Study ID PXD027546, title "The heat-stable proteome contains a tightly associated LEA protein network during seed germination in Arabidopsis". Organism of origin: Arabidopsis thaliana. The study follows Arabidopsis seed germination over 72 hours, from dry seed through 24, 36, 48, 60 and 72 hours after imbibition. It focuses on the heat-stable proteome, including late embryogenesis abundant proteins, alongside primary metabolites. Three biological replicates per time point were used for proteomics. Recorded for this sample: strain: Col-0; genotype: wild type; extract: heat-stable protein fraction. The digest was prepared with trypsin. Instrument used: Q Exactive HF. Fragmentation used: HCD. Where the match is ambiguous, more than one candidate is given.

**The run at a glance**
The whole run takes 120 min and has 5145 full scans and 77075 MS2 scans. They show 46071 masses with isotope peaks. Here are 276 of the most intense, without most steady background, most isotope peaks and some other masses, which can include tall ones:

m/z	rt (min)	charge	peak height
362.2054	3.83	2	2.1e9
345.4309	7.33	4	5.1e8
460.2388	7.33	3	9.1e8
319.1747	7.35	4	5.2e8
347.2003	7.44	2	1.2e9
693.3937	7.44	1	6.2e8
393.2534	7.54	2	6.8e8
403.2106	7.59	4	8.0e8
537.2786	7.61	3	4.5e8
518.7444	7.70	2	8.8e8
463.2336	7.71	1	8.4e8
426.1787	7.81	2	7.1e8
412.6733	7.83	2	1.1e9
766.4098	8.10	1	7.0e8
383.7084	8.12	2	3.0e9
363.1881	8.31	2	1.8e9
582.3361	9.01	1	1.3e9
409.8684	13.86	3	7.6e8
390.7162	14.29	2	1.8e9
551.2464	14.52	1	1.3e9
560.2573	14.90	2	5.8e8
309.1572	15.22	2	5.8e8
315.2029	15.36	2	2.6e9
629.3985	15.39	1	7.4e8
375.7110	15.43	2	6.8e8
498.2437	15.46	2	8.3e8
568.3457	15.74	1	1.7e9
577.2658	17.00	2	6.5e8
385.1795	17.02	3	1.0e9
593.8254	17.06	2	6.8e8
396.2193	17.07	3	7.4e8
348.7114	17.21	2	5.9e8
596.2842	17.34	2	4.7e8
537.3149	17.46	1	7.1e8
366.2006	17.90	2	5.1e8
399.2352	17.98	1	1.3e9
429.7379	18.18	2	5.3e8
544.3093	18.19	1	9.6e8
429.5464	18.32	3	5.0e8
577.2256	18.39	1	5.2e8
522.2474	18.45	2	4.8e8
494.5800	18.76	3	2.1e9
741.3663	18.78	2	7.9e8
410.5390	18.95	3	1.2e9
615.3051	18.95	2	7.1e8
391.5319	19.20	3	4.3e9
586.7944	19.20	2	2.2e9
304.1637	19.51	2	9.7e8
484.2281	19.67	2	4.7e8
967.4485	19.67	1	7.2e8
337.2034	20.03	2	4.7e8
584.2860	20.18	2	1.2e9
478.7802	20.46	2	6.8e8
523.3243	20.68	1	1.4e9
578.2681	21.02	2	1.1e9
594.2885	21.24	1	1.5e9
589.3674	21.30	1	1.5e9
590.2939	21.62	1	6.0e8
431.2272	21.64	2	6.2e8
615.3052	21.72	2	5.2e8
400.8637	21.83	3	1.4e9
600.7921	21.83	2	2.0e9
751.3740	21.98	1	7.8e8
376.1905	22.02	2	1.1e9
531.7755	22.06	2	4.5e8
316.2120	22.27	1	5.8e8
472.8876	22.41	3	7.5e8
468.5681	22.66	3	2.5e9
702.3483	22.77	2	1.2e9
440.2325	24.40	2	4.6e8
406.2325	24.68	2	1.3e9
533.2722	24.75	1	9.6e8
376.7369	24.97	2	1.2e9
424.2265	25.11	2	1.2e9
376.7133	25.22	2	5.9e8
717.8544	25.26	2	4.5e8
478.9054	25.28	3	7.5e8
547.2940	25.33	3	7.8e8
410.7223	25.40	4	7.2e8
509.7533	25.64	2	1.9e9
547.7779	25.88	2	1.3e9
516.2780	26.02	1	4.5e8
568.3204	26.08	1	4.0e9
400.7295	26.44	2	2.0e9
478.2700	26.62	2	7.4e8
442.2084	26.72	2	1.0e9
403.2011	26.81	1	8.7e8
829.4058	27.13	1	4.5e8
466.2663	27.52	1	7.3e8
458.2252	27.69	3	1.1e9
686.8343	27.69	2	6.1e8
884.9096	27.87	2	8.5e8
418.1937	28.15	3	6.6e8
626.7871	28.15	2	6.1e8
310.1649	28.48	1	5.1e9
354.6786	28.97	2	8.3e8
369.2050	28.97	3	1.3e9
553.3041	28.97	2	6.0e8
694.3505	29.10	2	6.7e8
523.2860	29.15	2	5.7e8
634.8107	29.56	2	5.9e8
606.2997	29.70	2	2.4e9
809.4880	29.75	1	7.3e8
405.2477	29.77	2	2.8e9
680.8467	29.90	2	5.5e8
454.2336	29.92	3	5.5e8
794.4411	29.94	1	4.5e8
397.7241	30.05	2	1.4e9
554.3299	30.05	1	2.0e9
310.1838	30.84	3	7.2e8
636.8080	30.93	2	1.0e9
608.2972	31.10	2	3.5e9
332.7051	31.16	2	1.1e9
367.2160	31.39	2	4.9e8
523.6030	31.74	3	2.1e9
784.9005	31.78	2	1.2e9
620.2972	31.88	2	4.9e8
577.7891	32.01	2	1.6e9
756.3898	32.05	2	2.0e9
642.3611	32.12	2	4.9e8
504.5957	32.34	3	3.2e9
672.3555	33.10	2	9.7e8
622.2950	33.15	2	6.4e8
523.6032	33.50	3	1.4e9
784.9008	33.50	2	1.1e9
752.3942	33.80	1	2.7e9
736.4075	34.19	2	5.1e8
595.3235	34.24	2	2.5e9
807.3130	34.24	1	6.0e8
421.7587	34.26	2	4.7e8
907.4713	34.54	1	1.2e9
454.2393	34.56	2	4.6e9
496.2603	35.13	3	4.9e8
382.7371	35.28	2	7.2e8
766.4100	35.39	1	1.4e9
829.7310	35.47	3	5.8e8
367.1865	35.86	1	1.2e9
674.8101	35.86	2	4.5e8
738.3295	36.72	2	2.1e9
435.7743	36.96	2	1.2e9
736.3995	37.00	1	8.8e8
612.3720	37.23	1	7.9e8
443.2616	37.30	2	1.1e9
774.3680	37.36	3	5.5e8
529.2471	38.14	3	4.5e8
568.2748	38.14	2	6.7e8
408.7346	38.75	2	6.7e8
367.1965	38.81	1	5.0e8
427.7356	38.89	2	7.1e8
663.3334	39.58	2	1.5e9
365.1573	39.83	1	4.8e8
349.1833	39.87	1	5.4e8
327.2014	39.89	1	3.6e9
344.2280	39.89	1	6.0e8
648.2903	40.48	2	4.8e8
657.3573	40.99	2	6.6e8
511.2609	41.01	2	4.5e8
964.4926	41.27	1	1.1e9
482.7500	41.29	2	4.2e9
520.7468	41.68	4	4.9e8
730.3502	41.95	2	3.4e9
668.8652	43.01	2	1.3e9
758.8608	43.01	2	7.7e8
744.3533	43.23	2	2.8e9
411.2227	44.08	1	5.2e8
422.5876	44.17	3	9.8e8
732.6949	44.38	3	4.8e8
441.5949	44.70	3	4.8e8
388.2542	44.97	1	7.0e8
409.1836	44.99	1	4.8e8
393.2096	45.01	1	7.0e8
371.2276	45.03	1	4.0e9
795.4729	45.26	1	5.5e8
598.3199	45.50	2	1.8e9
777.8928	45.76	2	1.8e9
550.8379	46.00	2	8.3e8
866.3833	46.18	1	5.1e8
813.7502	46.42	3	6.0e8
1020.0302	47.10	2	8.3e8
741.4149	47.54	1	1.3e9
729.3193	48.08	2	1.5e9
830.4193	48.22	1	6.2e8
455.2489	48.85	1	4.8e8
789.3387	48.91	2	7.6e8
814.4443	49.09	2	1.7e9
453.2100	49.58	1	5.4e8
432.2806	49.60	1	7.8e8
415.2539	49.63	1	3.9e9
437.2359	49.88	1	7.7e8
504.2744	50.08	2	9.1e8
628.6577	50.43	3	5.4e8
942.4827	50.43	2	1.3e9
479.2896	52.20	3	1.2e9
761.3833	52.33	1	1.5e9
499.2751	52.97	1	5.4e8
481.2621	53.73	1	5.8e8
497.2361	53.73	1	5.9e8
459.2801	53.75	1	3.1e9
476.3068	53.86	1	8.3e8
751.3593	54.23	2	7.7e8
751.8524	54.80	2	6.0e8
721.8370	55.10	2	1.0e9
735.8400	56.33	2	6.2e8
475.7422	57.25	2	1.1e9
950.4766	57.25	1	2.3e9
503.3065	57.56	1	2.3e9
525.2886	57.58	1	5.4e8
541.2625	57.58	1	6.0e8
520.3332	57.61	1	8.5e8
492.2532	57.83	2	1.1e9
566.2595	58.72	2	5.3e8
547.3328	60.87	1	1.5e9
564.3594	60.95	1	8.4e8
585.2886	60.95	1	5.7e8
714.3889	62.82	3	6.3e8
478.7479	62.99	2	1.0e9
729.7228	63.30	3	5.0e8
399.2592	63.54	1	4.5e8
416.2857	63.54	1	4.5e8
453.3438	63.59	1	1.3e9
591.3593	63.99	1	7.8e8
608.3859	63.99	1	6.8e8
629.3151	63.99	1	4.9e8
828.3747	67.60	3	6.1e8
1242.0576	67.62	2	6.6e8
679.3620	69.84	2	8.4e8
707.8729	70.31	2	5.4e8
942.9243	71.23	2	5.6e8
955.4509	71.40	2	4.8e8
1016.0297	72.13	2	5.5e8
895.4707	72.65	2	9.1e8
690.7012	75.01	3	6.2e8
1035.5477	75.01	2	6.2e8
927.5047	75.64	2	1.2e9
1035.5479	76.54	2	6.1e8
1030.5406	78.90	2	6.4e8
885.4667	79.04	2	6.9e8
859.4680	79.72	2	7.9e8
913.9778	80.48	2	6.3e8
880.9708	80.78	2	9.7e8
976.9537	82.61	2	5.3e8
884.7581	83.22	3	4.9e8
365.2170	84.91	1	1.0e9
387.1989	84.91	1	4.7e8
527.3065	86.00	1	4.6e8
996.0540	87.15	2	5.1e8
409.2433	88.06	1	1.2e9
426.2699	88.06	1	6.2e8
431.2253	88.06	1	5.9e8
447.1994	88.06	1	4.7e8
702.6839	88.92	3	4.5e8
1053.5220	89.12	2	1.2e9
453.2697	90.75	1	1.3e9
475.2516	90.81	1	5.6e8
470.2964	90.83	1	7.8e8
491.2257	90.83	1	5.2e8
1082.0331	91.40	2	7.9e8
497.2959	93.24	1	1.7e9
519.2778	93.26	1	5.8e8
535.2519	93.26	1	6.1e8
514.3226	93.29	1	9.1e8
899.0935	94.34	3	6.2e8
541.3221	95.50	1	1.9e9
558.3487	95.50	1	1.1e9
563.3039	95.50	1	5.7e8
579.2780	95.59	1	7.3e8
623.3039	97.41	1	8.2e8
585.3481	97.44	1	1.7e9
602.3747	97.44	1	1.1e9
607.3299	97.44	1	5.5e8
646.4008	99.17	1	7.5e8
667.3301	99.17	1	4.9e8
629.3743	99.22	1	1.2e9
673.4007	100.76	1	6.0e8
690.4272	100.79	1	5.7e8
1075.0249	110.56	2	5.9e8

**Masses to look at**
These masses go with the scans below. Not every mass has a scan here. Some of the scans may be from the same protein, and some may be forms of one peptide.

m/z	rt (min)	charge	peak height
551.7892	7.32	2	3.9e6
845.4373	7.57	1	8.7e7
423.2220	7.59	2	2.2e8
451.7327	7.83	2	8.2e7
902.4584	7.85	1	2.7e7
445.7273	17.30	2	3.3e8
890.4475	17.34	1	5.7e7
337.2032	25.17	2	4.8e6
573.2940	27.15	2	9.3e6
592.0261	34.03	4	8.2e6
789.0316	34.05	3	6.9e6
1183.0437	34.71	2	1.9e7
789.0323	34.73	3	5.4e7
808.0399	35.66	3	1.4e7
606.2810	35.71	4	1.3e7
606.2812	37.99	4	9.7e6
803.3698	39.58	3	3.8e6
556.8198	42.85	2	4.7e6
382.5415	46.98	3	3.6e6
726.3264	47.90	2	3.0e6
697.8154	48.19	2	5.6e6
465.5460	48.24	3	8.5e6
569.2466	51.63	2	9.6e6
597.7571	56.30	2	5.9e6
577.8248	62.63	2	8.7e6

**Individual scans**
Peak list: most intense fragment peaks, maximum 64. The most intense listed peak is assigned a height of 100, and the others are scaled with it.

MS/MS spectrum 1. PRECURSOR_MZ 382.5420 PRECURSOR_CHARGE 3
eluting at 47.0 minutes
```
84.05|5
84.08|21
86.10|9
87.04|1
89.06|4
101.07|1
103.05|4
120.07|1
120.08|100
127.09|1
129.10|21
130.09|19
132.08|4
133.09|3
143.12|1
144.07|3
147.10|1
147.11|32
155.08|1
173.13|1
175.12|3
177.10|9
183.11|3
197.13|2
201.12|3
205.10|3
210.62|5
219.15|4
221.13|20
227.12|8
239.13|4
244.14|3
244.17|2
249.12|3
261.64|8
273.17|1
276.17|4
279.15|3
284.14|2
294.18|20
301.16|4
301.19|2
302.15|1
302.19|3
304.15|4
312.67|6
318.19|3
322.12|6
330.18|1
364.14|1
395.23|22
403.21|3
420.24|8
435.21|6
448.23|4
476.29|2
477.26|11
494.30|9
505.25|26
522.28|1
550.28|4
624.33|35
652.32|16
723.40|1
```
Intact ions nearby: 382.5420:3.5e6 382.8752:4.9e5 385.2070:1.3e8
Fragment annotation: 147.11 = y1; 294.18 = y2; 395.23 = y3; 494.30 = y4; 244.14 = b2; 301.16 = b3; 448.23 = b4; 505.25 = b5; 652.32 = b6; 129.10 = y1-H2O; 130.09 = y1-NH3; 276.17 = y2-H2O; 476.29 = y4-H2O; 227.12 = b2-NH3; 284.14 = b3-NH3; 273.17 = a3; 420.24 = a4; 477.26 = a5; 624.33 = a6; 173.13 = internal VT-CO; 177.10 = internal GF-CO; 183.11 = internal VT-H2O; 201.12 = internal VT; 205.10 = internal GF; 221.13 = internal TF-CO; 249.12 = internal TF; 84.08 = immonium K-NH3; 120.08 = immonium F
Match: SRGFGFVTFK
Confidence: 0.99
Could also be: nothing close
From: Glycine-rich RNA-binding protein 8 (RBG8, Q03251) (or a close relative)

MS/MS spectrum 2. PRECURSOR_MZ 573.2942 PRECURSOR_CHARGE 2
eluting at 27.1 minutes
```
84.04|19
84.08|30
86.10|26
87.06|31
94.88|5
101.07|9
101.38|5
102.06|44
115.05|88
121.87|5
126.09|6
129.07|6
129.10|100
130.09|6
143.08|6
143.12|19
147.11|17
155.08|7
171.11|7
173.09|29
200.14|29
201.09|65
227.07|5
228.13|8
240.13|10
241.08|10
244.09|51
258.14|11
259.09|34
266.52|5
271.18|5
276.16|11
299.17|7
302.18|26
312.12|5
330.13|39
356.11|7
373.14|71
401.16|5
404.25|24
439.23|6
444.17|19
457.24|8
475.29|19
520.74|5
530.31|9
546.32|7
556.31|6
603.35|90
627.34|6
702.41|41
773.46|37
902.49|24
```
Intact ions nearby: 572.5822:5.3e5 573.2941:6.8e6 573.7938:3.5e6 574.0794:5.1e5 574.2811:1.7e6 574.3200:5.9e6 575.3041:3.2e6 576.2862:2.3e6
Fragment annotation: 147.11 = y1; 276.16 = y2; 404.25 = y3; 475.29 = y4; 546.32 = y5; 603.35 = y6; 302.18 = y6++; 702.41 = y7; 773.46 = y8; 902.49 = y9; 115.05 = b1; 244.09 = b2; 373.14 = b3; 444.17 = b4; 129.10 = y1-H2O; 130.09 = y1-NH3; 258.14 = y2-H2O; 87.06 = a1; 101.07 = internal GA-CO; 129.07 = internal GA; 143.08 = internal AA; 143.12 = internal AV-CO; 171.11 = internal AV; 173.09 = internal EA-CO; 200.14 = internal AK; 201.09 = internal EA; 228.13 = internal AVG; 241.08 = internal EE-H2O; 259.09 = internal EE; 271.18 = internal AAK; 299.17 = internal AVGA; 312.12 = internal EEA-H2O; 330.13 = internal EEA; 84.04 = immonium E-H2O; 84.08 = immonium K-NH3; 102.06 = immonium E
Match: [Carbamyl]-AEEAVGAAKEK
Confidence: 0.85
Could also be: nothing close
From: Late embryogenesis abundant protein (LEA) family protein (At3g17520, F4J573)

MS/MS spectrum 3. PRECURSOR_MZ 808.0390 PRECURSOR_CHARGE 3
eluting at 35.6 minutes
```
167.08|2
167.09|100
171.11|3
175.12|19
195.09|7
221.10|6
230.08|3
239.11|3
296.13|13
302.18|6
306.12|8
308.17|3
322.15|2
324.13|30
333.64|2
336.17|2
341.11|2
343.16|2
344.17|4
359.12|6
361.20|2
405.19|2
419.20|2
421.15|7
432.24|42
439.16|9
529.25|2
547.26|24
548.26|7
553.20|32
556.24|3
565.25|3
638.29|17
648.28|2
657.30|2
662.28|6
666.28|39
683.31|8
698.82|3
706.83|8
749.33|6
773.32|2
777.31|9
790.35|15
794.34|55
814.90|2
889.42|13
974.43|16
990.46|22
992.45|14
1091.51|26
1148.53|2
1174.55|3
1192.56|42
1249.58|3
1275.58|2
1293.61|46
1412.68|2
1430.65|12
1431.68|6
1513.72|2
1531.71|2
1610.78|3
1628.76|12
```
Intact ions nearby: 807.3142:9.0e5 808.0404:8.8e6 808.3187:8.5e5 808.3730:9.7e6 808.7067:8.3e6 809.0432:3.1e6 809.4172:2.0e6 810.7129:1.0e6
Fragment annotation: 175.12 = y1; 361.20 = y2; 432.24 = y3; 547.26 = y4; 662.28 = y5; 790.35 = y6; 889.42 = y7; 990.46 = y8; 1091.51 = y9; 1192.56 = y10; 1293.61 = y11; 1430.65 = y12; 1531.71 = y13; 1628.76 = y14; 195.09 = b1; 324.13 = b2; 439.16 = b3; 553.20 = b4; 666.28 = b5; 333.64 = b5++; 794.34 = b6; 992.45 = b8; 565.25 = b9++; 344.17 = y2-NH3; 529.25 = y4-H2O; 773.32 = y6-NH3; 1174.55 = y10-H2O; 706.83 = y12-H2O++; 306.12 = b2-H2O; 421.15 = b3-H2O; 648.28 = b5-H2O; 777.31 = b6-NH3; 974.43 = b8-H2O; 657.30 = b11-H2O++; 167.09 = a1; 296.13 = a2; 638.29 = a5; 221.10 = internal TH-H2O; 230.08 = internal DN; 239.11 = internal TH; 336.17 = internal PTH; 341.11 = internal EDN-H2O; 343.16 = internal DNI; 359.12 = internal EDN
Match: [Carbamidomethyl]-HEDNIQPTHTTTTVQDDAWR
Confidence: 0.65
Could also be: H[Carbamidomethyl]EDNIQPTHTTTTVQDDAWR - 0.25
Localization is not certain.
From: Late embryogenesis abundant protein (LEA) family protein (At3g17520, F4J573)

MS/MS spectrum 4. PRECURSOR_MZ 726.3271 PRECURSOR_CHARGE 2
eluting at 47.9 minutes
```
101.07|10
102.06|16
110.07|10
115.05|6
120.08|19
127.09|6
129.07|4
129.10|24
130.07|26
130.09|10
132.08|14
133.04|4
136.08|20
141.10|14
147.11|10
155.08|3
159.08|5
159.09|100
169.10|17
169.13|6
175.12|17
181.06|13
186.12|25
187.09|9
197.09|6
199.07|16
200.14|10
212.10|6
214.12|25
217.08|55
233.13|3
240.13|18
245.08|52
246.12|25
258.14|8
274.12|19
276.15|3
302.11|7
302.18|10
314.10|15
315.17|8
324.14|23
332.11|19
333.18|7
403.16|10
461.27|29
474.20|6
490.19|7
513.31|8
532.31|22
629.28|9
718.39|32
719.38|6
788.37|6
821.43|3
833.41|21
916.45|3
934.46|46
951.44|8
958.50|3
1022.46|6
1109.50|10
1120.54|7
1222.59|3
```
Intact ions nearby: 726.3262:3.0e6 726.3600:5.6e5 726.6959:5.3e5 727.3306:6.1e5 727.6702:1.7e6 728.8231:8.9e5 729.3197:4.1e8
Fragment annotation: 147.11 = y1; 333.18 = y2; 461.27 = y3; 532.31 = y4; 718.39 = y5; 833.41 = y6; 934.46 = y7; 1120.54 = y8; 245.08 = b2; 332.11 = b3; 129.10 = y1-H2O; 130.09 = y1-NH3; 315.17 = y2-H2O; 916.45 = y7-H2O; 314.10 = b3-H2O; 217.08 = a2; 200.14 = internal AK; 246.12 = internal SW-CO; 274.12 = internal SW; 302.11 = internal DW; 403.16 = internal ESW; 474.20 = internal TDWA; 490.19 = internal SWTD; 102.06 = immonium E; 159.09 = immonium W
Match: DESWTDWAKE[Carbamidomethyl]K
Confidence: 0.65
Could also be: DESWTDWAK[Carbamidomethyl]EK - 0.10
Localization is not certain.
From: Late embryogenesis abundant protein (LEA) family protein (At3g17520, F4J573), if the peptide is right

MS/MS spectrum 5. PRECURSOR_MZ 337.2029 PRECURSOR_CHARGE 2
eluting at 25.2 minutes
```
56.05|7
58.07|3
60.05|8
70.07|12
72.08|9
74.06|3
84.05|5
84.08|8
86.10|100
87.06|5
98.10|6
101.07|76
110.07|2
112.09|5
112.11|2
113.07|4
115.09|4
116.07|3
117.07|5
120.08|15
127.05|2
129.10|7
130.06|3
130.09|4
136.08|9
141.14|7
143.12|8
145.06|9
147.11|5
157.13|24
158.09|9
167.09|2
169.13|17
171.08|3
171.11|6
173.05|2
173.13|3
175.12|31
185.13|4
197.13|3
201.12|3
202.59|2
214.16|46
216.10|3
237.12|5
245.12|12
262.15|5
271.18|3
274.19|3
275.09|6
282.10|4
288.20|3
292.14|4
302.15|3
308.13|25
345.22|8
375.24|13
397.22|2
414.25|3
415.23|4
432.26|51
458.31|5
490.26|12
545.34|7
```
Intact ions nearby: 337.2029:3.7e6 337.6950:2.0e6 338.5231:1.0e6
Fragment annotation: 175.12 = y1; 288.20 = y2; 345.22 = y3; 458.31 = y4; 145.06 = b2; 216.10 = b3; 158.09 = y1-NH3; 271.18 = y2-NH3; 127.05 = b2-H2O; 60.05 = a1; 117.07 = a2; 86.10 = immonium L/I; 112.09 = immonium R-NH3
Match: SGALGLR
Confidence: 0.90
Could also be: GGTLGLR - 0.05
Different peptides fit this precursor.
From: Protein ADP-ribosyltransferase PARP3 (PARP3, Q9FK91)

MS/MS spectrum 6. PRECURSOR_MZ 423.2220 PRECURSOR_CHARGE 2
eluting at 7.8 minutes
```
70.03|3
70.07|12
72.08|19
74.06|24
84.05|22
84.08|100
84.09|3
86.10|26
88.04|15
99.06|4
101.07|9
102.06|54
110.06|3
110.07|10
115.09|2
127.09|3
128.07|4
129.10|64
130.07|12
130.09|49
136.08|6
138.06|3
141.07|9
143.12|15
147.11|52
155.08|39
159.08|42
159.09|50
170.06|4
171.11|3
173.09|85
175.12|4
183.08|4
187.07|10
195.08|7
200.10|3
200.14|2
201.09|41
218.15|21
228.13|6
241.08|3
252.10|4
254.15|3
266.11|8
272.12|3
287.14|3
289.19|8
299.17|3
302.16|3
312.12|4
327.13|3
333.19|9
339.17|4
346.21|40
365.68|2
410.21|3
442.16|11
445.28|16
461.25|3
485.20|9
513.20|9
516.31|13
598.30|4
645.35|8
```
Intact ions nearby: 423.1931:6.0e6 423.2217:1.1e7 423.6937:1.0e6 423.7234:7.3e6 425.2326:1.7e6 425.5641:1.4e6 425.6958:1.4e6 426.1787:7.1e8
Fragment annotation: 147.11 = y1; 218.15 = y2; 289.19 = y3; 346.21 = y4; 445.28 = y5; 516.31 = y6; 645.35 = y7; 201.09 = b2; 129.10 = y1-H2O; 130.09 = y1-NH3; 200.14 = y2-H2O; 183.08 = b2-H2O; 312.12 = b3-H2O; 173.09 = a2; 200.10 = internal GAA; 228.13 = internal AVG; 299.17 = internal AVGA; 72.08 = immonium V; 84.05 = immonium E-H2O; 84.08 = immonium K-NH3; 102.06 = immonium E
Match: AEEAVGAAK
Confidence: 0.99
Could also be: nothing close
From: Late embryogenesis abundant protein (LEA) family protein (At3g17520, F4J573)

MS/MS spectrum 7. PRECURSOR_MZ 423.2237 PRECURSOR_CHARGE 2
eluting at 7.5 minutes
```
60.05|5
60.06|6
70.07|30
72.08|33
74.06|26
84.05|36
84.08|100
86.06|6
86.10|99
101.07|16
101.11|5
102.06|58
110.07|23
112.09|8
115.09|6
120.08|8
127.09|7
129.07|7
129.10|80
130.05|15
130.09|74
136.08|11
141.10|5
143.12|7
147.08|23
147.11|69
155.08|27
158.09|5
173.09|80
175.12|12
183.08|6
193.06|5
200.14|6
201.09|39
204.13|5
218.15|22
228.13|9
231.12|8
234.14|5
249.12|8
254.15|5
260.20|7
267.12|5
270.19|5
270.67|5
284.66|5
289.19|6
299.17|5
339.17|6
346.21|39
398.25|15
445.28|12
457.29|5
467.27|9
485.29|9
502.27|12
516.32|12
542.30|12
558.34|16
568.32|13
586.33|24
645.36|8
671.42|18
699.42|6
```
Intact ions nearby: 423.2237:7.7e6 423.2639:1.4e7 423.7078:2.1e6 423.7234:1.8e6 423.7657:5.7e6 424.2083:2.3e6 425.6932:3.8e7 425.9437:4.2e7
Same precursor as scan 6 and at about the same time. The peaks in common include that scan's b2, y1, y2, y4, y5, y6 and y7.
Fragment annotation: 147.11 = y1; 218.15 = y2; 346.21 = y4; 445.28 = y5; 516.32 = y6; 645.36 = y7; 201.09 = b2; 129.10 = y1-H2O; 130.09 = y1-NH3; 200.14 = y2-H2O; 183.08 = b2-H2O; 173.09 = a2; 228.13 = internal AVG; 299.17 = internal AVGA; 72.08 = immonium V; 84.05 = immonium E-H2O; 84.08 = immonium K-NH3; 101.11 = immonium K; 102.06 = immonium E
Match: AEEAVGAAK
Confidence: 0.99
Could also be: nothing close
From: Late embryogenesis abundant protein (LEA) family protein (At3g17520, F4J573)

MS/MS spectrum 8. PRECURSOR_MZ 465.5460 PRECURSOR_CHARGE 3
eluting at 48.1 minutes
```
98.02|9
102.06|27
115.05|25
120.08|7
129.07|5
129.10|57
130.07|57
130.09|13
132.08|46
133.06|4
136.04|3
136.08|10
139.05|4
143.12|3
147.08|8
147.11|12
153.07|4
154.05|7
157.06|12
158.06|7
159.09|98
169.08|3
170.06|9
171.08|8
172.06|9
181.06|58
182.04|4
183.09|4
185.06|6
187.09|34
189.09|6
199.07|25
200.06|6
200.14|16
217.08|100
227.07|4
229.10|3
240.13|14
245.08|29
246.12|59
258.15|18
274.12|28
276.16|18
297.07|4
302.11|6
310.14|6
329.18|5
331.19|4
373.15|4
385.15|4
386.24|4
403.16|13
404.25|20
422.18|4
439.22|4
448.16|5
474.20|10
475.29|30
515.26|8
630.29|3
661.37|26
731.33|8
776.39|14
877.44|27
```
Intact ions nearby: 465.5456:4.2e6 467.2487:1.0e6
Fragment annotation: 147.11 = y1; 276.16 = y2; 404.25 = y3; 475.29 = y4; 661.37 = y5; 331.19 = y5++; 776.39 = y6; 877.44 = y7; 439.22 = y7++; 245.08 = b2; 129.10 = y1-H2O; 130.09 = y1-NH3; 258.15 = y2-H2O; 386.24 = y3-H2O; 227.07 = b2-H2O; 217.08 = a2; 329.18 = internal AKE; 373.15 = internal DWA; 385.15 = internal ESW-H2O; 403.16 = internal ESW; 474.20 = internal TDWA; 515.26 = internal WAKE; 102.06 = immonium E; 159.09 = immonium W
Match: DESWTDWAKEK
Confidence: 0.99
Could also be: nothing close
From: Late embryogenesis abundant protein (LEA) family protein (At3g17520, F4J573)

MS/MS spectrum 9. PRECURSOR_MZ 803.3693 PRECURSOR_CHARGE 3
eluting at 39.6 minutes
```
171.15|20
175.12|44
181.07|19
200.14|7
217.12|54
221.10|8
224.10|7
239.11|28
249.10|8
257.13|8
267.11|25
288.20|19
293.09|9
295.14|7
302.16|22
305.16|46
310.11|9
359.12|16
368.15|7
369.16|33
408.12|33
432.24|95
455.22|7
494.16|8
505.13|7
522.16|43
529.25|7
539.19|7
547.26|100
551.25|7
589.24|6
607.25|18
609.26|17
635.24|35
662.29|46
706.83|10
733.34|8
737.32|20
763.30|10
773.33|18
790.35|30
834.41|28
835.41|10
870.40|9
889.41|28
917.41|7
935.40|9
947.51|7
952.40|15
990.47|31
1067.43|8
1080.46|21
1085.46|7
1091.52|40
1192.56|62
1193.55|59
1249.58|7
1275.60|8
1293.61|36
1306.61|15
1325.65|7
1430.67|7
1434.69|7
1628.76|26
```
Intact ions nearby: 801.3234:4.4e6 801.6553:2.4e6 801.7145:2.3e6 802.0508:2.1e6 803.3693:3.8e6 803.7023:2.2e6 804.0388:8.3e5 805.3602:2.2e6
Fragment annotation: 175.12 = y1; 432.24 = y3; 547.26 = y4; 662.29 = y5; 790.35 = y6; 889.41 = y7; 990.47 = y8; 1091.52 = y9; 1192.56 = y10; 1293.61 = y11; 1430.67 = y12; 1628.76 = y14; 181.07 = b1; 310.11 = b2; 539.19 = b4; 529.25 = y4-H2O; 773.33 = y6-NH3; 1275.60 = y11-H2O; 706.83 = y12-H2O++; 870.40 = y15-NH3++; 522.16 = b4-NH3; 635.24 = b5-NH3; 763.30 = b6-NH3; 221.10 = internal TH-H2O; 239.11 = internal TH; 359.12 = internal EDN
Match: [Carbamyl]-HEDNIQPTHTTTTVQDDAWR
Confidence: 0.85
Could also be: nothing close
From: Late embryogenesis abundant protein (LEA) family protein (At3g17520, F4J573)

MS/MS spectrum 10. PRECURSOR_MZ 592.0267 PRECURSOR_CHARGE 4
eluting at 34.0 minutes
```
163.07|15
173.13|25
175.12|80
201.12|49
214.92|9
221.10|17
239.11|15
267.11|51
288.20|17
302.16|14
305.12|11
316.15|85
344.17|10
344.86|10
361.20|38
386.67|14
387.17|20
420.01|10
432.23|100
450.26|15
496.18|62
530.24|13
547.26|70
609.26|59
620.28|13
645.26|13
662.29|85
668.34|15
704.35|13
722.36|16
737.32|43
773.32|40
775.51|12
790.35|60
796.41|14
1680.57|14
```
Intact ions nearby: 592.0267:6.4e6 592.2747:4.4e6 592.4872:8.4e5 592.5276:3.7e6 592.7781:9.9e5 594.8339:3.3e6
Against scan 9, the neutral mass is about 43.01 Da lighter. Recurring here: that scan's y1, y3, y4, y5 and y6. Shifted by that mass: scan 9's b2 to 267.11, b4 to 496.18.
Fragment annotation: 175.12 = y1; 361.20 = y2; 432.23 = y3; 547.26 = y4; 662.29 = y5; 790.35 = y6; 267.11 = b2; 496.18 = b4; 609.26 = b5; 737.32 = b6; 344.17 = y2-NH3; 530.24 = y4-NH3; 645.26 = y5-NH3; 773.32 = y6-NH3; 386.67 = y6-H2O++; 387.17 = y6-NH3++; 239.11 = a2; 173.13 = internal TV-CO; 201.12 = internal TV
Match: HEDNIQPTHTTTTVQDDAWR
Confidence: 0.99
Could also be: nothing close
From: Late embryogenesis abundant protein (LEA) family protein (At3g17520, F4J573)

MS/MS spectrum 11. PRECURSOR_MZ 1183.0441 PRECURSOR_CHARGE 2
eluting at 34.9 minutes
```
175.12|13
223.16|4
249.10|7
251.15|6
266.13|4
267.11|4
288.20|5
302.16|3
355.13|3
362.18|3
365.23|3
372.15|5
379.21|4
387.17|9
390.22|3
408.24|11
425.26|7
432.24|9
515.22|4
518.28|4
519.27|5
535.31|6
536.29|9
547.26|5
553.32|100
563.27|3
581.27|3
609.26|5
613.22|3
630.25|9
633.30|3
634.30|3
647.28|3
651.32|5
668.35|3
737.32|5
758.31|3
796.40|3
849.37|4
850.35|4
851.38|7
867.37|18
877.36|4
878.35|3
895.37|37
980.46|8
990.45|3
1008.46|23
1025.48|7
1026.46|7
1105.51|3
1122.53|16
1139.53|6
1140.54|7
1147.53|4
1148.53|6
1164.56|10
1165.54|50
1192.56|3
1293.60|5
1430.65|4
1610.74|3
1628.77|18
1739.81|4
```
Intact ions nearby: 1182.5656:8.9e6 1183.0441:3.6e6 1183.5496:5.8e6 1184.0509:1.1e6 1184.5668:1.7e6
The same neutral mass as scan 10, in a different charge state. The peaks in common include that scan's b2, b5, b6, y1, y3 and y4.
Fragment annotation: 175.12 = y1; 432.24 = y3; 547.26 = y4; 990.45 = y8; 1192.56 = y10; 1293.60 = y11; 1430.65 = y12; 1628.77 = y14; 267.11 = b2; 609.26 = b5; 737.32 = b6; 1610.74 = y14-H2O; 1739.81 = y15-NH3; 1105.51 = y19-H2O++; 249.10 = b2-H2O; 581.27 = a5
Match: HEDNIQPTHTTTTVQDDAWR
Confidence: 0.99
Could also be: nothing close
From: Late embryogenesis abundant protein (LEA) family protein (At3g17520, F4J573)

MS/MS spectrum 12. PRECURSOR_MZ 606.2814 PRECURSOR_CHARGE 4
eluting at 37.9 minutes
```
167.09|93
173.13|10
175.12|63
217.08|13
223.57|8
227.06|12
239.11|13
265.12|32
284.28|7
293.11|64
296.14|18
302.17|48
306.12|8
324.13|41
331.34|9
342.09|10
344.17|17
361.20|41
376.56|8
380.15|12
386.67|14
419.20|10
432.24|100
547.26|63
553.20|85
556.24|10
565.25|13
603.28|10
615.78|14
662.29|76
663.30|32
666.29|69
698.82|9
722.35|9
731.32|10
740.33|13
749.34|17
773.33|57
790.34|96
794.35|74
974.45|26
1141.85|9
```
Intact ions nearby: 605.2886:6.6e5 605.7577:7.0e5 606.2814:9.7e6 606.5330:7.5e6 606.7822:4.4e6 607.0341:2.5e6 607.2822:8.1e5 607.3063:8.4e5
Fragment annotation: 175.12 = y1; 361.20 = y2; 432.24 = y3; 547.26 = y4; 662.29 = y5; 790.34 = y6; 324.13 = b2; 553.20 = b4; 666.29 = b5; 794.35 = b6; 565.25 = b9++; 615.78 = b10++; 344.17 = y2-NH3; 773.33 = y6-NH3; 386.67 = y6-H2O++; 306.12 = b2-H2O; 974.45 = b8-H2O; 556.24 = b9-H2O++; 167.09 = a1; 296.14 = a2; 239.11 = internal TH
Match: H[Carbamidomethyl]EDNIQPTHTTTTVQDDAWR
Confidence: 0.35
Could also be: [Carbamidomethyl]-HEDNIQPTHTTTTVQDDAWR - 0.30; HE[Carbamidomethyl]DNIQPTHTTTTVQDDAWR - 0.10
Localization is not certain.
From: Late embryogenesis abundant protein (LEA) family protein (At3g17520, F4J573), if the peptide is right

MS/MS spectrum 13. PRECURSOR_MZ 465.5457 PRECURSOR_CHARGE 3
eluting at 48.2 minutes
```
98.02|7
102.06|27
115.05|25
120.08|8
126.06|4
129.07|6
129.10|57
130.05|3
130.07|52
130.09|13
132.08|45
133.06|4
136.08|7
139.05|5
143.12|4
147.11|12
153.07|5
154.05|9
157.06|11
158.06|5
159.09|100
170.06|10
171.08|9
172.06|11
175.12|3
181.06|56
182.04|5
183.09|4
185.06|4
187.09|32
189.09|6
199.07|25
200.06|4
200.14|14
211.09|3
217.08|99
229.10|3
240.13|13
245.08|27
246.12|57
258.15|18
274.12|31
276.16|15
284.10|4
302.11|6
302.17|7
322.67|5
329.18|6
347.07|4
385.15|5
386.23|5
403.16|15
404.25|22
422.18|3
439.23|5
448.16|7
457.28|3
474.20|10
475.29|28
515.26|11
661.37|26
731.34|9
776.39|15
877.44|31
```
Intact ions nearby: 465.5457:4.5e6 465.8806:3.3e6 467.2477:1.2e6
Same precursor as scan 8 and at about the same time. Recurring here: scan 8's y1, y2, y3, y4, y5, y6, y7 and y7++.
Fragment annotation: 147.11 = y1; 276.16 = y2; 404.25 = y3; 475.29 = y4; 661.37 = y5; 776.39 = y6; 877.44 = y7; 439.23 = y7++; 245.08 = b2; 129.10 = y1-H2O; 130.09 = y1-NH3; 258.15 = y2-H2O; 457.28 = y4-H2O; 322.67 = y5-NH3++; 217.08 = a2; 329.18 = internal AKE; 385.15 = internal ESW-H2O; 403.16 = internal ESW; 474.20 = internal TDWA; 515.26 = internal WAKE; 102.06 = immonium E; 159.09 = immonium W
Match: DESWTDWAKEK
Confidence: 0.99
Could also be: nothing close
From: Late embryogenesis abundant protein (LEA) family protein (At3g17520, F4J573)

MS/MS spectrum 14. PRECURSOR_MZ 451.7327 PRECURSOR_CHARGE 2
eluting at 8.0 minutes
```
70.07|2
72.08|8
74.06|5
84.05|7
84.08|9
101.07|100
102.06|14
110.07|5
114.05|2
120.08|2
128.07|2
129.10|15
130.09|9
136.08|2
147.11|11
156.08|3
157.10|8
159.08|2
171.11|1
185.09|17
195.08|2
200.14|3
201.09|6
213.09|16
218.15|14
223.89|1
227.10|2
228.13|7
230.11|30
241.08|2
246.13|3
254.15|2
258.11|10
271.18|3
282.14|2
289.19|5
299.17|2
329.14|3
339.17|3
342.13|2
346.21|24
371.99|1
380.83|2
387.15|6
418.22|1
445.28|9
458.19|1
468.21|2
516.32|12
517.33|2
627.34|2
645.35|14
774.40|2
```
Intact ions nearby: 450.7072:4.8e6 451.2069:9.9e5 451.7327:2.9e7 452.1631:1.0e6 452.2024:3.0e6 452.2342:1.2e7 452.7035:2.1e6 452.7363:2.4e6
Compared with scan 7, the neutral mass is about 57.02 Da heavier. Recurring here: scan 7's y1, y2, y4, y5, y6 and y7. Moved by the same mass: that scan's b2 to 258.11.
Fragment annotation: 147.11 = y1; 218.15 = y2; 289.19 = y3; 346.21 = y4; 445.28 = y5; 516.32 = y6; 645.35 = y7; 774.40 = y8; 258.11 = b2; 387.15 = b3; 458.19 = b4; 129.10 = y1-H2O; 130.09 = y1-NH3; 200.14 = y2-H2O; 271.18 = y3-H2O; 627.34 = y7-H2O; 101.07 = a1; 230.11 = a2; 157.10 = internal VG; 171.11 = internal AV; 201.09 = internal EA; 228.13 = internal AVG; 299.17 = internal AVGA; 72.08 = immonium V; 84.05 = immonium E-H2O; 84.08 = immonium K-NH3; 102.06 = immonium E
Match: [Carbamidomethyl]-AEEAVGAAK
Confidence: 0.85
Could also be: nothing close
From: Late embryogenesis abundant protein (LEA) family protein (At3g17520, F4J573)

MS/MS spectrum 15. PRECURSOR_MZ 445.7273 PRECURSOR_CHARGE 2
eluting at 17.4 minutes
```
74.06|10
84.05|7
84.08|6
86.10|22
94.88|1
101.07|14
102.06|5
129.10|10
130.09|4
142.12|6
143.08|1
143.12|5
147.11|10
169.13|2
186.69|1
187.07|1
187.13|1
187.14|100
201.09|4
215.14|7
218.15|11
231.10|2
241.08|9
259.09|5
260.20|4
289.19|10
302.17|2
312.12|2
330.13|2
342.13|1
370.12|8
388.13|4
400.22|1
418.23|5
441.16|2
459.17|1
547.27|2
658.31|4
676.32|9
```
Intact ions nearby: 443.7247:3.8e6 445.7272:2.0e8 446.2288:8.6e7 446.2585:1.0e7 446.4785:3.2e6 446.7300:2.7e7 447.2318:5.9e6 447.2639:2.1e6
Fragment annotation: 147.11 = y1; 218.15 = y2; 289.19 = y3; 418.23 = y4; 547.27 = y5; 676.32 = y6; 215.14 = b2; 129.10 = y1-H2O; 130.09 = y1-NH3; 400.22 = y4-H2O; 658.31 = y6-H2O; 74.06 = a1; 187.14 = a2; 143.08 = internal AA; 201.09 = internal EA; 231.10 = internal EE-CO; 241.08 = internal EE-H2O; 259.09 = internal EE; 312.12 = internal EEA-H2O; 330.13 = internal EEA; 370.12 = internal EEE-H2O; 388.13 = internal EEE; 459.17 = internal EEEA; 84.05 = immonium E-H2O; 84.08 = immonium K-NH3; 86.10 = immonium L/I; 102.06 = immonium E
Match: TIEEEAAK
Confidence: 0.99
Could also be: nothing close
From: Late embryogenesis abundant protein (LEA) family protein (At3g17520, F4J573)

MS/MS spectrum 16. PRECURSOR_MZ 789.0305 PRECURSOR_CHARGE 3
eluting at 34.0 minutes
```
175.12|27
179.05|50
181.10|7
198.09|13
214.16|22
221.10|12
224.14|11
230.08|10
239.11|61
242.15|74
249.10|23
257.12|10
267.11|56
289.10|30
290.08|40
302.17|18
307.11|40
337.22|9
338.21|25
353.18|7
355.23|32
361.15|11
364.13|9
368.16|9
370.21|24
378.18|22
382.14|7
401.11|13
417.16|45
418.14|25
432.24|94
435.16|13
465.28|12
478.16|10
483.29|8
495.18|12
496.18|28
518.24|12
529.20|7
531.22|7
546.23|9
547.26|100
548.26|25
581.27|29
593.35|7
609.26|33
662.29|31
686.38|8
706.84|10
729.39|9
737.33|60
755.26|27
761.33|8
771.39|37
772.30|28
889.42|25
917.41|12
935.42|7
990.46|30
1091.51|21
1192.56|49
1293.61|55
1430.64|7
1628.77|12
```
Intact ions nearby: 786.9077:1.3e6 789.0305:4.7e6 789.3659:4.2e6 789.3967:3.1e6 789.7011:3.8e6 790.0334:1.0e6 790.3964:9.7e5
Same neutral mass as scan 11, at another charge. Recurring here: scan 11's b5, y1, y3, y4, y8, y10, y11 and y14.
Fragment annotation: 175.12 = y1; 432.24 = y3; 547.26 = y4; 662.29 = y5; 889.42 = y7; 990.46 = y8; 1091.51 = y9; 1192.56 = y10; 1293.61 = y11; 1628.77 = y14; 267.11 = b2; 382.14 = b3; 496.18 = b4; 609.26 = b5; 935.42 = b8; 706.84 = y12-H2O++; 249.10 = b2-H2O; 364.13 = b3-H2O; 917.41 = b8-H2O; 239.11 = a2; 581.27 = a5; 214.16 = internal IQ-CO; 230.08 = internal DN; 242.15 = internal IQ
Match: HEDNIQPTHTTTTVQDDAWR
Confidence: 0.99
Could also be: nothing close
From: Late embryogenesis abundant protein (LEA) family protein (At3g17520, F4J573)

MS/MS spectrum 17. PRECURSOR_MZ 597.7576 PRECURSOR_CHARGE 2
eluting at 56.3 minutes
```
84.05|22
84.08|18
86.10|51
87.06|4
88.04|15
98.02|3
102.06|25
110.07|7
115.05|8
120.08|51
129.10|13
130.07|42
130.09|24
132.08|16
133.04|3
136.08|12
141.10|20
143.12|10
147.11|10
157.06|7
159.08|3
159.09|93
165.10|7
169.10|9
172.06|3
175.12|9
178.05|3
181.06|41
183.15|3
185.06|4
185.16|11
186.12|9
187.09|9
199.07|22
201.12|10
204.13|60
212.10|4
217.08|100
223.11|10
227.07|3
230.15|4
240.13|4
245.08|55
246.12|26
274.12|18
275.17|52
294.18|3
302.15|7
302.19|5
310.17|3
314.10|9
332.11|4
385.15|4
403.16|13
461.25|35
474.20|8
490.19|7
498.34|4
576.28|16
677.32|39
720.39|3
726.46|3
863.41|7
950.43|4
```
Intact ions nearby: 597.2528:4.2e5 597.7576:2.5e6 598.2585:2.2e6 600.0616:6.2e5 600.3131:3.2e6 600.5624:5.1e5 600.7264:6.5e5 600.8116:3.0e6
Fragment annotation: none made
Match: unknown

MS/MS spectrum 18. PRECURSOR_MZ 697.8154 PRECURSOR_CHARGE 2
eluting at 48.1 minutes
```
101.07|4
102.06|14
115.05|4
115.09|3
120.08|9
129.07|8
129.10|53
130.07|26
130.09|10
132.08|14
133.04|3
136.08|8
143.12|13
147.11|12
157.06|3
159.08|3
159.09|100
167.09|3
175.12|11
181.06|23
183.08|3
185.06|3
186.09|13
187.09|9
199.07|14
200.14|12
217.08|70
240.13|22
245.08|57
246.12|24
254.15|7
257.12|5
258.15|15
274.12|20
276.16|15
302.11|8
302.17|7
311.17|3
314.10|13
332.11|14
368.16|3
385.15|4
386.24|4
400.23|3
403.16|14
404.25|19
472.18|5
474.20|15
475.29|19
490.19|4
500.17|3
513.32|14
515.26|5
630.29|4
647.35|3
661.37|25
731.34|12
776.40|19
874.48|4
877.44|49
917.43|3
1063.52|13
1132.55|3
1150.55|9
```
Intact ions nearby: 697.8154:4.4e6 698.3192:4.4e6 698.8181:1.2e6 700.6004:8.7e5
The same neutral mass as scan 8, in a different charge state and at about the same time. Shared peaks include that scan's b2, y1, y2, y3, y4, y5, y6 and y7.
Fragment annotation: 147.11 = y1; 276.16 = y2; 404.25 = y3; 475.29 = y4; 661.37 = y5; 776.40 = y6; 877.44 = y7; 1063.52 = y8; 1150.55 = y9; 245.08 = b2; 332.11 = b3; 129.10 = y1-H2O; 130.09 = y1-NH3; 258.15 = y2-H2O; 386.24 = y3-H2O; 1132.55 = y9-H2O; 314.10 = b3-H2O; 500.17 = b4-H2O; 217.08 = a2; 200.14 = internal AK; 246.12 = internal SW-CO; 274.12 = internal SW; 302.11 = internal DW; 474.20 = internal TDWA; 490.19 = internal SWTD; 515.26 = internal WAKE; 102.06 = immonium E; 159.09 = immonium W
Match: DESWTDWAKEK
Confidence: 0.99
Could also be: nothing close
From: Late embryogenesis abundant protein (LEA) family protein (At3g17520, F4J573)

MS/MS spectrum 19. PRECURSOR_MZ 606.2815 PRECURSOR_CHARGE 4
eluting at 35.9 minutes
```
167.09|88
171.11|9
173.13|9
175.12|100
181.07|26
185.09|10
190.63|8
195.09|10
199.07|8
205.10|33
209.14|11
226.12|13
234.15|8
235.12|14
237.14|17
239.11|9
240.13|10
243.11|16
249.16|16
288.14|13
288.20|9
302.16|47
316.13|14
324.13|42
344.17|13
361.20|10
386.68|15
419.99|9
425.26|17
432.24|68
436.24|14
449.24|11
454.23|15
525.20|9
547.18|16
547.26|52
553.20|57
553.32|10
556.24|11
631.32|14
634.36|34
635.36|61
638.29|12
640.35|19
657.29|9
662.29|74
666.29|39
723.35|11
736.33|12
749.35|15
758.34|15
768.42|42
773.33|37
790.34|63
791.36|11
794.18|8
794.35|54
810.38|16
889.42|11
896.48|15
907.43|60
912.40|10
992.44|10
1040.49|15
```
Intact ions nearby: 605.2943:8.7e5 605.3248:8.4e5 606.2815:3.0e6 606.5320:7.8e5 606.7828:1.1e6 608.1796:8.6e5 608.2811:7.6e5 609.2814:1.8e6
Fragment annotation: 175.12 = y1; 361.20 = y2; 432.24 = y3; 547.26 = y4; 662.29 = y5; 790.34 = y6; 889.42 = y7; 195.09 = b1; 324.13 = b2; 553.20 = b4; 666.29 = b5; 794.35 = b6; 992.44 = b8; 344.17 = y2-NH3; 773.33 = y6-NH3; 386.68 = y6-H2O++; 556.24 = b9-H2O++; 657.29 = b11-H2O++; 758.34 = b13-H2O++; 167.09 = a1; 638.29 = a5; 226.12 = internal QP; 239.11 = internal TH
Match: [Carbamidomethyl]-HEDNIQPTHTTTTVQDDAWR
Confidence: 0.45
Could also be: H[Carbamidomethyl]EDNIQPTHTTTTVQDDAWR - 0.35; HE[Carbamidomethyl]DNIQPTHTTTTVQDDAWR - 0.10
Localization is not certain.
From: Late embryogenesis abundant protein (LEA) family protein (At3g17520, F4J573)

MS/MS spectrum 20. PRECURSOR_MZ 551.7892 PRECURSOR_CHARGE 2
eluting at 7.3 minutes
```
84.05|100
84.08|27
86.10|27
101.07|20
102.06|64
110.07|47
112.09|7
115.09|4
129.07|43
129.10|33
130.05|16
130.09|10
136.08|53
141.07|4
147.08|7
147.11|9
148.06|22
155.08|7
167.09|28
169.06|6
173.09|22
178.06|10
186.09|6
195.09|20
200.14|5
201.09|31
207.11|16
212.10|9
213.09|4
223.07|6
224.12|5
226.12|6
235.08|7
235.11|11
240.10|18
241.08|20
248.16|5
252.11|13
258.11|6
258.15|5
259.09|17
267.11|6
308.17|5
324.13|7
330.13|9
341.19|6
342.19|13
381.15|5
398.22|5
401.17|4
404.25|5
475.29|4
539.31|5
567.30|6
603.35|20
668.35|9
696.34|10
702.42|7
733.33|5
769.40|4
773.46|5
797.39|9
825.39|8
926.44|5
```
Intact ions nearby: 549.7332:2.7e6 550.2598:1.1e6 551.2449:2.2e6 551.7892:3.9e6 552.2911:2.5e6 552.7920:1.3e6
Against scan 2, the neutral mass is about 43.01 Da lighter. The peaks in common include scan 2's y1, y3, y4, y6, y7 and y8. Moved by the same mass: that scan's b2 to 201.09, b3 to 330.13, b4 to 401.17.
Fragment annotation: 147.11 = y1; 404.25 = y3; 475.29 = y4; 603.35 = y6; 702.42 = y7; 773.46 = y8; 201.09 = b2; 330.13 = b3; 401.17 = b4; 129.10 = y1-H2O; 130.09 = y1-NH3; 258.15 = y2-H2O; 173.09 = a2; 84.05 = immonium E-H2O; 84.08 = immonium K-NH3; 102.06 = immonium E
Match: AEEAVGAAKEK
Confidence: 0.90
Could also be: nothing close
From: Late embryogenesis abundant protein (LEA) family protein (At3g17520, F4J573)

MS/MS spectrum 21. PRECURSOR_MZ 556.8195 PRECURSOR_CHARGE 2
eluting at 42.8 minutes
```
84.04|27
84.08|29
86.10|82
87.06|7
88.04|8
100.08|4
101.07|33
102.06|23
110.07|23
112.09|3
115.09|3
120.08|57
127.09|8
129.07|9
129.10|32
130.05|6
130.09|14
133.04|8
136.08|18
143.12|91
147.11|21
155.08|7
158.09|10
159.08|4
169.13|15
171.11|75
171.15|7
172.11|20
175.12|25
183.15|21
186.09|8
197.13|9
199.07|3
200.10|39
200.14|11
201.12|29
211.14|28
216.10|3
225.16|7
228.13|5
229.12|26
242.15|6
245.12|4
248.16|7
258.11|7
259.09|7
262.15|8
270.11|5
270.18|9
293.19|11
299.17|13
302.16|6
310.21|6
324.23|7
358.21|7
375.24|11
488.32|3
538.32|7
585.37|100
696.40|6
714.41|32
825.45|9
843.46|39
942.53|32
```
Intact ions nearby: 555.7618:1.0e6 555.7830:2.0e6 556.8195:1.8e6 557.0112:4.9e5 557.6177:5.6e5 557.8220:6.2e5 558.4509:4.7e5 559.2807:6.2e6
Fragment annotation: 175.12 = y1; 262.15 = y2; 375.24 = y3; 488.32 = y4; 585.37 = y5; 293.19 = y5++; 714.41 = y6; 843.46 = y7; 942.53 = y8; 171.11 = b2; 270.18 = b3; 158.09 = y1-NH3; 245.12 = y2-NH3; 358.21 = y3-NH3; 696.40 = y6-H2O; 825.45 = y7-H2O; 143.12 = a2; 183.15 = internal PI-CO; 201.12 = internal LS; 211.14 = internal PI; 229.12 = internal VE; 259.09 = internal EE; 324.23 = internal PIL; 84.04 = immonium E-H2O; 86.10 = immonium L/I; 102.06 = immonium E; 112.09 = immonium R-NH3
Match: AVVEEPILSR
Confidence: 0.99
Could also be: nothing close
From: T6D22.8 (Q9LN08)

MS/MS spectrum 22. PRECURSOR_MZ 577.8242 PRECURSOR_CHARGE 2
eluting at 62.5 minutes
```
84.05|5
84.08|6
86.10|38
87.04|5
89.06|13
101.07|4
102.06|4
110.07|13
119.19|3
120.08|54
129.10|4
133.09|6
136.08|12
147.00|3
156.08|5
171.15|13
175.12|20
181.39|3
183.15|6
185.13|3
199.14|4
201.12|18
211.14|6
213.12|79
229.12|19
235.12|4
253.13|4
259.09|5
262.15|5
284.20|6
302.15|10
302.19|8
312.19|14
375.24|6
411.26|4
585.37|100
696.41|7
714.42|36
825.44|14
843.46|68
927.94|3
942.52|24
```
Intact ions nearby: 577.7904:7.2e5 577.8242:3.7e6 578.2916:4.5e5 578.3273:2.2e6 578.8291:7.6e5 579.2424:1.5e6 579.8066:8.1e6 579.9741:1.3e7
Compared with scan 21, the neutral mass is about 42.01 Da heavier. Recurring here: that scan's y1, y2, y3, y5, y6, y7 and y8. Shifted by that mass: scan 21's b2 to 213.12, b3 to 312.19.
Fragment annotation: 175.12 = y1; 262.15 = y2; 375.24 = y3; 585.37 = y5; 714.42 = y6; 843.46 = y7; 942.52 = y8; 213.12 = b2; 312.19 = b3; 696.41 = y6-H2O; 825.44 = y7-H2O; 185.13 = a2; 284.20 = a3; 171.15 = internal VV-CO; 183.15 = internal PI-CO; 199.14 = internal VV; 201.12 = internal LS; 211.14 = internal PI; 229.12 = internal VE; 259.09 = internal EE; 84.05 = immonium E-H2O; 86.10 = immonium L/I; 102.06 = immonium E
Match: [Acetyl]-AVVEEPILSR
Confidence: 0.99
Could also be: nothing close
From: T6D22.8 (Q9LN08)

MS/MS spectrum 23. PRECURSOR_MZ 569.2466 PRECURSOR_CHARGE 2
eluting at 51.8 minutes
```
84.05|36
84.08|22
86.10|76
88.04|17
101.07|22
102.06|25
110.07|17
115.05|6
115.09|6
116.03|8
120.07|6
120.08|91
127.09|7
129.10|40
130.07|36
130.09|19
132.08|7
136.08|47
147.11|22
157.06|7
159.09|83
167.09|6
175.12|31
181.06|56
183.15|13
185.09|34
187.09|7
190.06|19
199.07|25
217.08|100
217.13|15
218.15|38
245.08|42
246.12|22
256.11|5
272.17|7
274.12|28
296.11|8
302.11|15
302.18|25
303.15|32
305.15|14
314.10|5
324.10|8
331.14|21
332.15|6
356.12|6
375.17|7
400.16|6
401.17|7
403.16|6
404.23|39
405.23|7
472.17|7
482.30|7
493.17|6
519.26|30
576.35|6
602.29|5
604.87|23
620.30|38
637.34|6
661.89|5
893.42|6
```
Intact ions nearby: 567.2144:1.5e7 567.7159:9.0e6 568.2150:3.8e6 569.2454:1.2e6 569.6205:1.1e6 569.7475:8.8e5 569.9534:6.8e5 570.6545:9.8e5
Compared with scan 13, this peptide measures about 257.14 Da lighter. Shared peaks include that scan's b2 and y1. Moved by the same mass: that scan's y4 to 218.15 (y2 here), y5 to 404.23 (y3 here), y6 to 519.26 (y4 here), y7 to 620.30 (y5 here).
Fragment annotation: 147.11 = y1; 218.15 = y2; 404.23 = y3; 519.26 = y4; 620.30 = y5; 893.42 = y7; 245.08 = b2; 129.10 = y1-H2O; 130.09 = y1-NH3; 602.29 = y5-H2O; 314.10 = b3-H2O; 88.04 = a1; 217.08 = a2; 375.17 = internal SWT; 403.16 = internal ESW; 84.05 = immonium E-H2O; 84.08 = immonium K-NH3; 102.06 = immonium E; 159.09 = immonium W
Match: DESWTDWAK
Confidence: 0.99
Could also be: nothing close
From: Late embryogenesis abundant protein (LEA) family protein (At3g17520, F4J573)

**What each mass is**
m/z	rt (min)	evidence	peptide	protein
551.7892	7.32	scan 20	AEEAVGAAKEK	Late embryogenesis abundant protein (LEA) family protein (F4J573)
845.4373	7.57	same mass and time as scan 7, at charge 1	AEEAVGAAK	Late embryogenesis abundant protein (LEA) family protein (F4J573)
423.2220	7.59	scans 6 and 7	AEEAVGAAK	Late embryogenesis abundant protein (LEA) family protein (F4J573)
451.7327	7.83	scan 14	[Carbamidomethyl]-AEEAVGAAK	Late embryogenesis abundant protein (LEA) family protein (F4J573)
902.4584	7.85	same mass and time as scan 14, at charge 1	[Carbamidomethyl]-AEEAVGAAK	Late embryogenesis abundant protein (LEA) family protein (F4J573)
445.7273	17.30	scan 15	TIEEEAAK	Late embryogenesis abundant protein (LEA) family protein (F4J573)
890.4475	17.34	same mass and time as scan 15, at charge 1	TIEEEAAK	Late embryogenesis abundant protein (LEA) family protein (F4J573)
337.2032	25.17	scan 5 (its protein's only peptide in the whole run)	SGALGLR	PARP3 (rests on one peptide)
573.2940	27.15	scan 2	[Carbamyl]-AEEAVGAAKEK	Late embryogenesis abundant protein (LEA) family protein (F4J573)
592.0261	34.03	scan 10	HEDNIQPTHTTTTVQDDAWR	Late embryogenesis abundant protein (LEA) family protein (F4J573)
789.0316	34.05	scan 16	HEDNIQPTHTTTTVQDDAWR	Late embryogenesis abundant protein (LEA) family protein (F4J573)
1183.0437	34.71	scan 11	HEDNIQPTHTTTTVQDDAWR	Late embryogenesis abundant protein (LEA) family protein (F4J573)
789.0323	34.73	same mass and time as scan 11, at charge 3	HEDNIQPTHTTTTVQDDAWR	Late embryogenesis abundant protein (LEA) family protein (F4J573)
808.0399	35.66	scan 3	[Carbamidomethyl]-HEDNIQPTHTTTTVQDDAWR (site uncertain)	Late embryogenesis abundant protein (LEA) family protein (F4J573)
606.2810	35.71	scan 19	[Carbamidomethyl]-HEDNIQPTHTTTTVQDDAWR (site uncertain)	Late embryogenesis abundant protein (LEA) family protein (F4J573)
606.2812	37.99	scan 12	H[Carbamidomethyl]EDNIQPTHTTTTVQDDAWR (only a guess)	Late embryogenesis abundant protein (LEA) family protein (F4J573), if the peptide is right
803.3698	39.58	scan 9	[Carbamyl]-HEDNIQPTHTTTTVQDDAWR	Late embryogenesis abundant protein (LEA) family protein (F4J573)
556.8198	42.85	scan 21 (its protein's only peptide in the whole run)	AVVEEPILSR	T6D22.8 (Q9LN08) (rests on one peptide)
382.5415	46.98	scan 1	SRGFGFVTFK	RBG8 (or a close relative)
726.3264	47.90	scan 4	DESWTDWAKE[Carbamidomethyl]K (uncertain)	Late embryogenesis abundant protein (LEA) family protein (F4J573), if the peptide is right
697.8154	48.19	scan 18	DESWTDWAKEK	Late embryogenesis abundant protein (LEA) family protein (F4J573)
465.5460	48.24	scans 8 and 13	DESWTDWAKEK	Late embryogenesis abundant protein (LEA) family protein (F4J573)
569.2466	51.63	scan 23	DESWTDWAK	Late embryogenesis abundant protein (LEA) family protein (F4J573)
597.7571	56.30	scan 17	unassigned	-
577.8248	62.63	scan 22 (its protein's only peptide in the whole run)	[Acetyl]-AVVEEPILSR	T6D22.8 (Q9LN08) (rests on one peptide)

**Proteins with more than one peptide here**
- Scans 2, 3, 6, 7, 8, 9, 10, 11, 13, 14, 15, 16, 18, 19, 20 and 23: 6 peptides of Late embryogenesis abundant protein (LEA) family protein (At3g17520, F4J573). These scans cover residues 29-47, 52-71 and 87-97 of its 298 residues. Scans 4 and 12 may belong here too.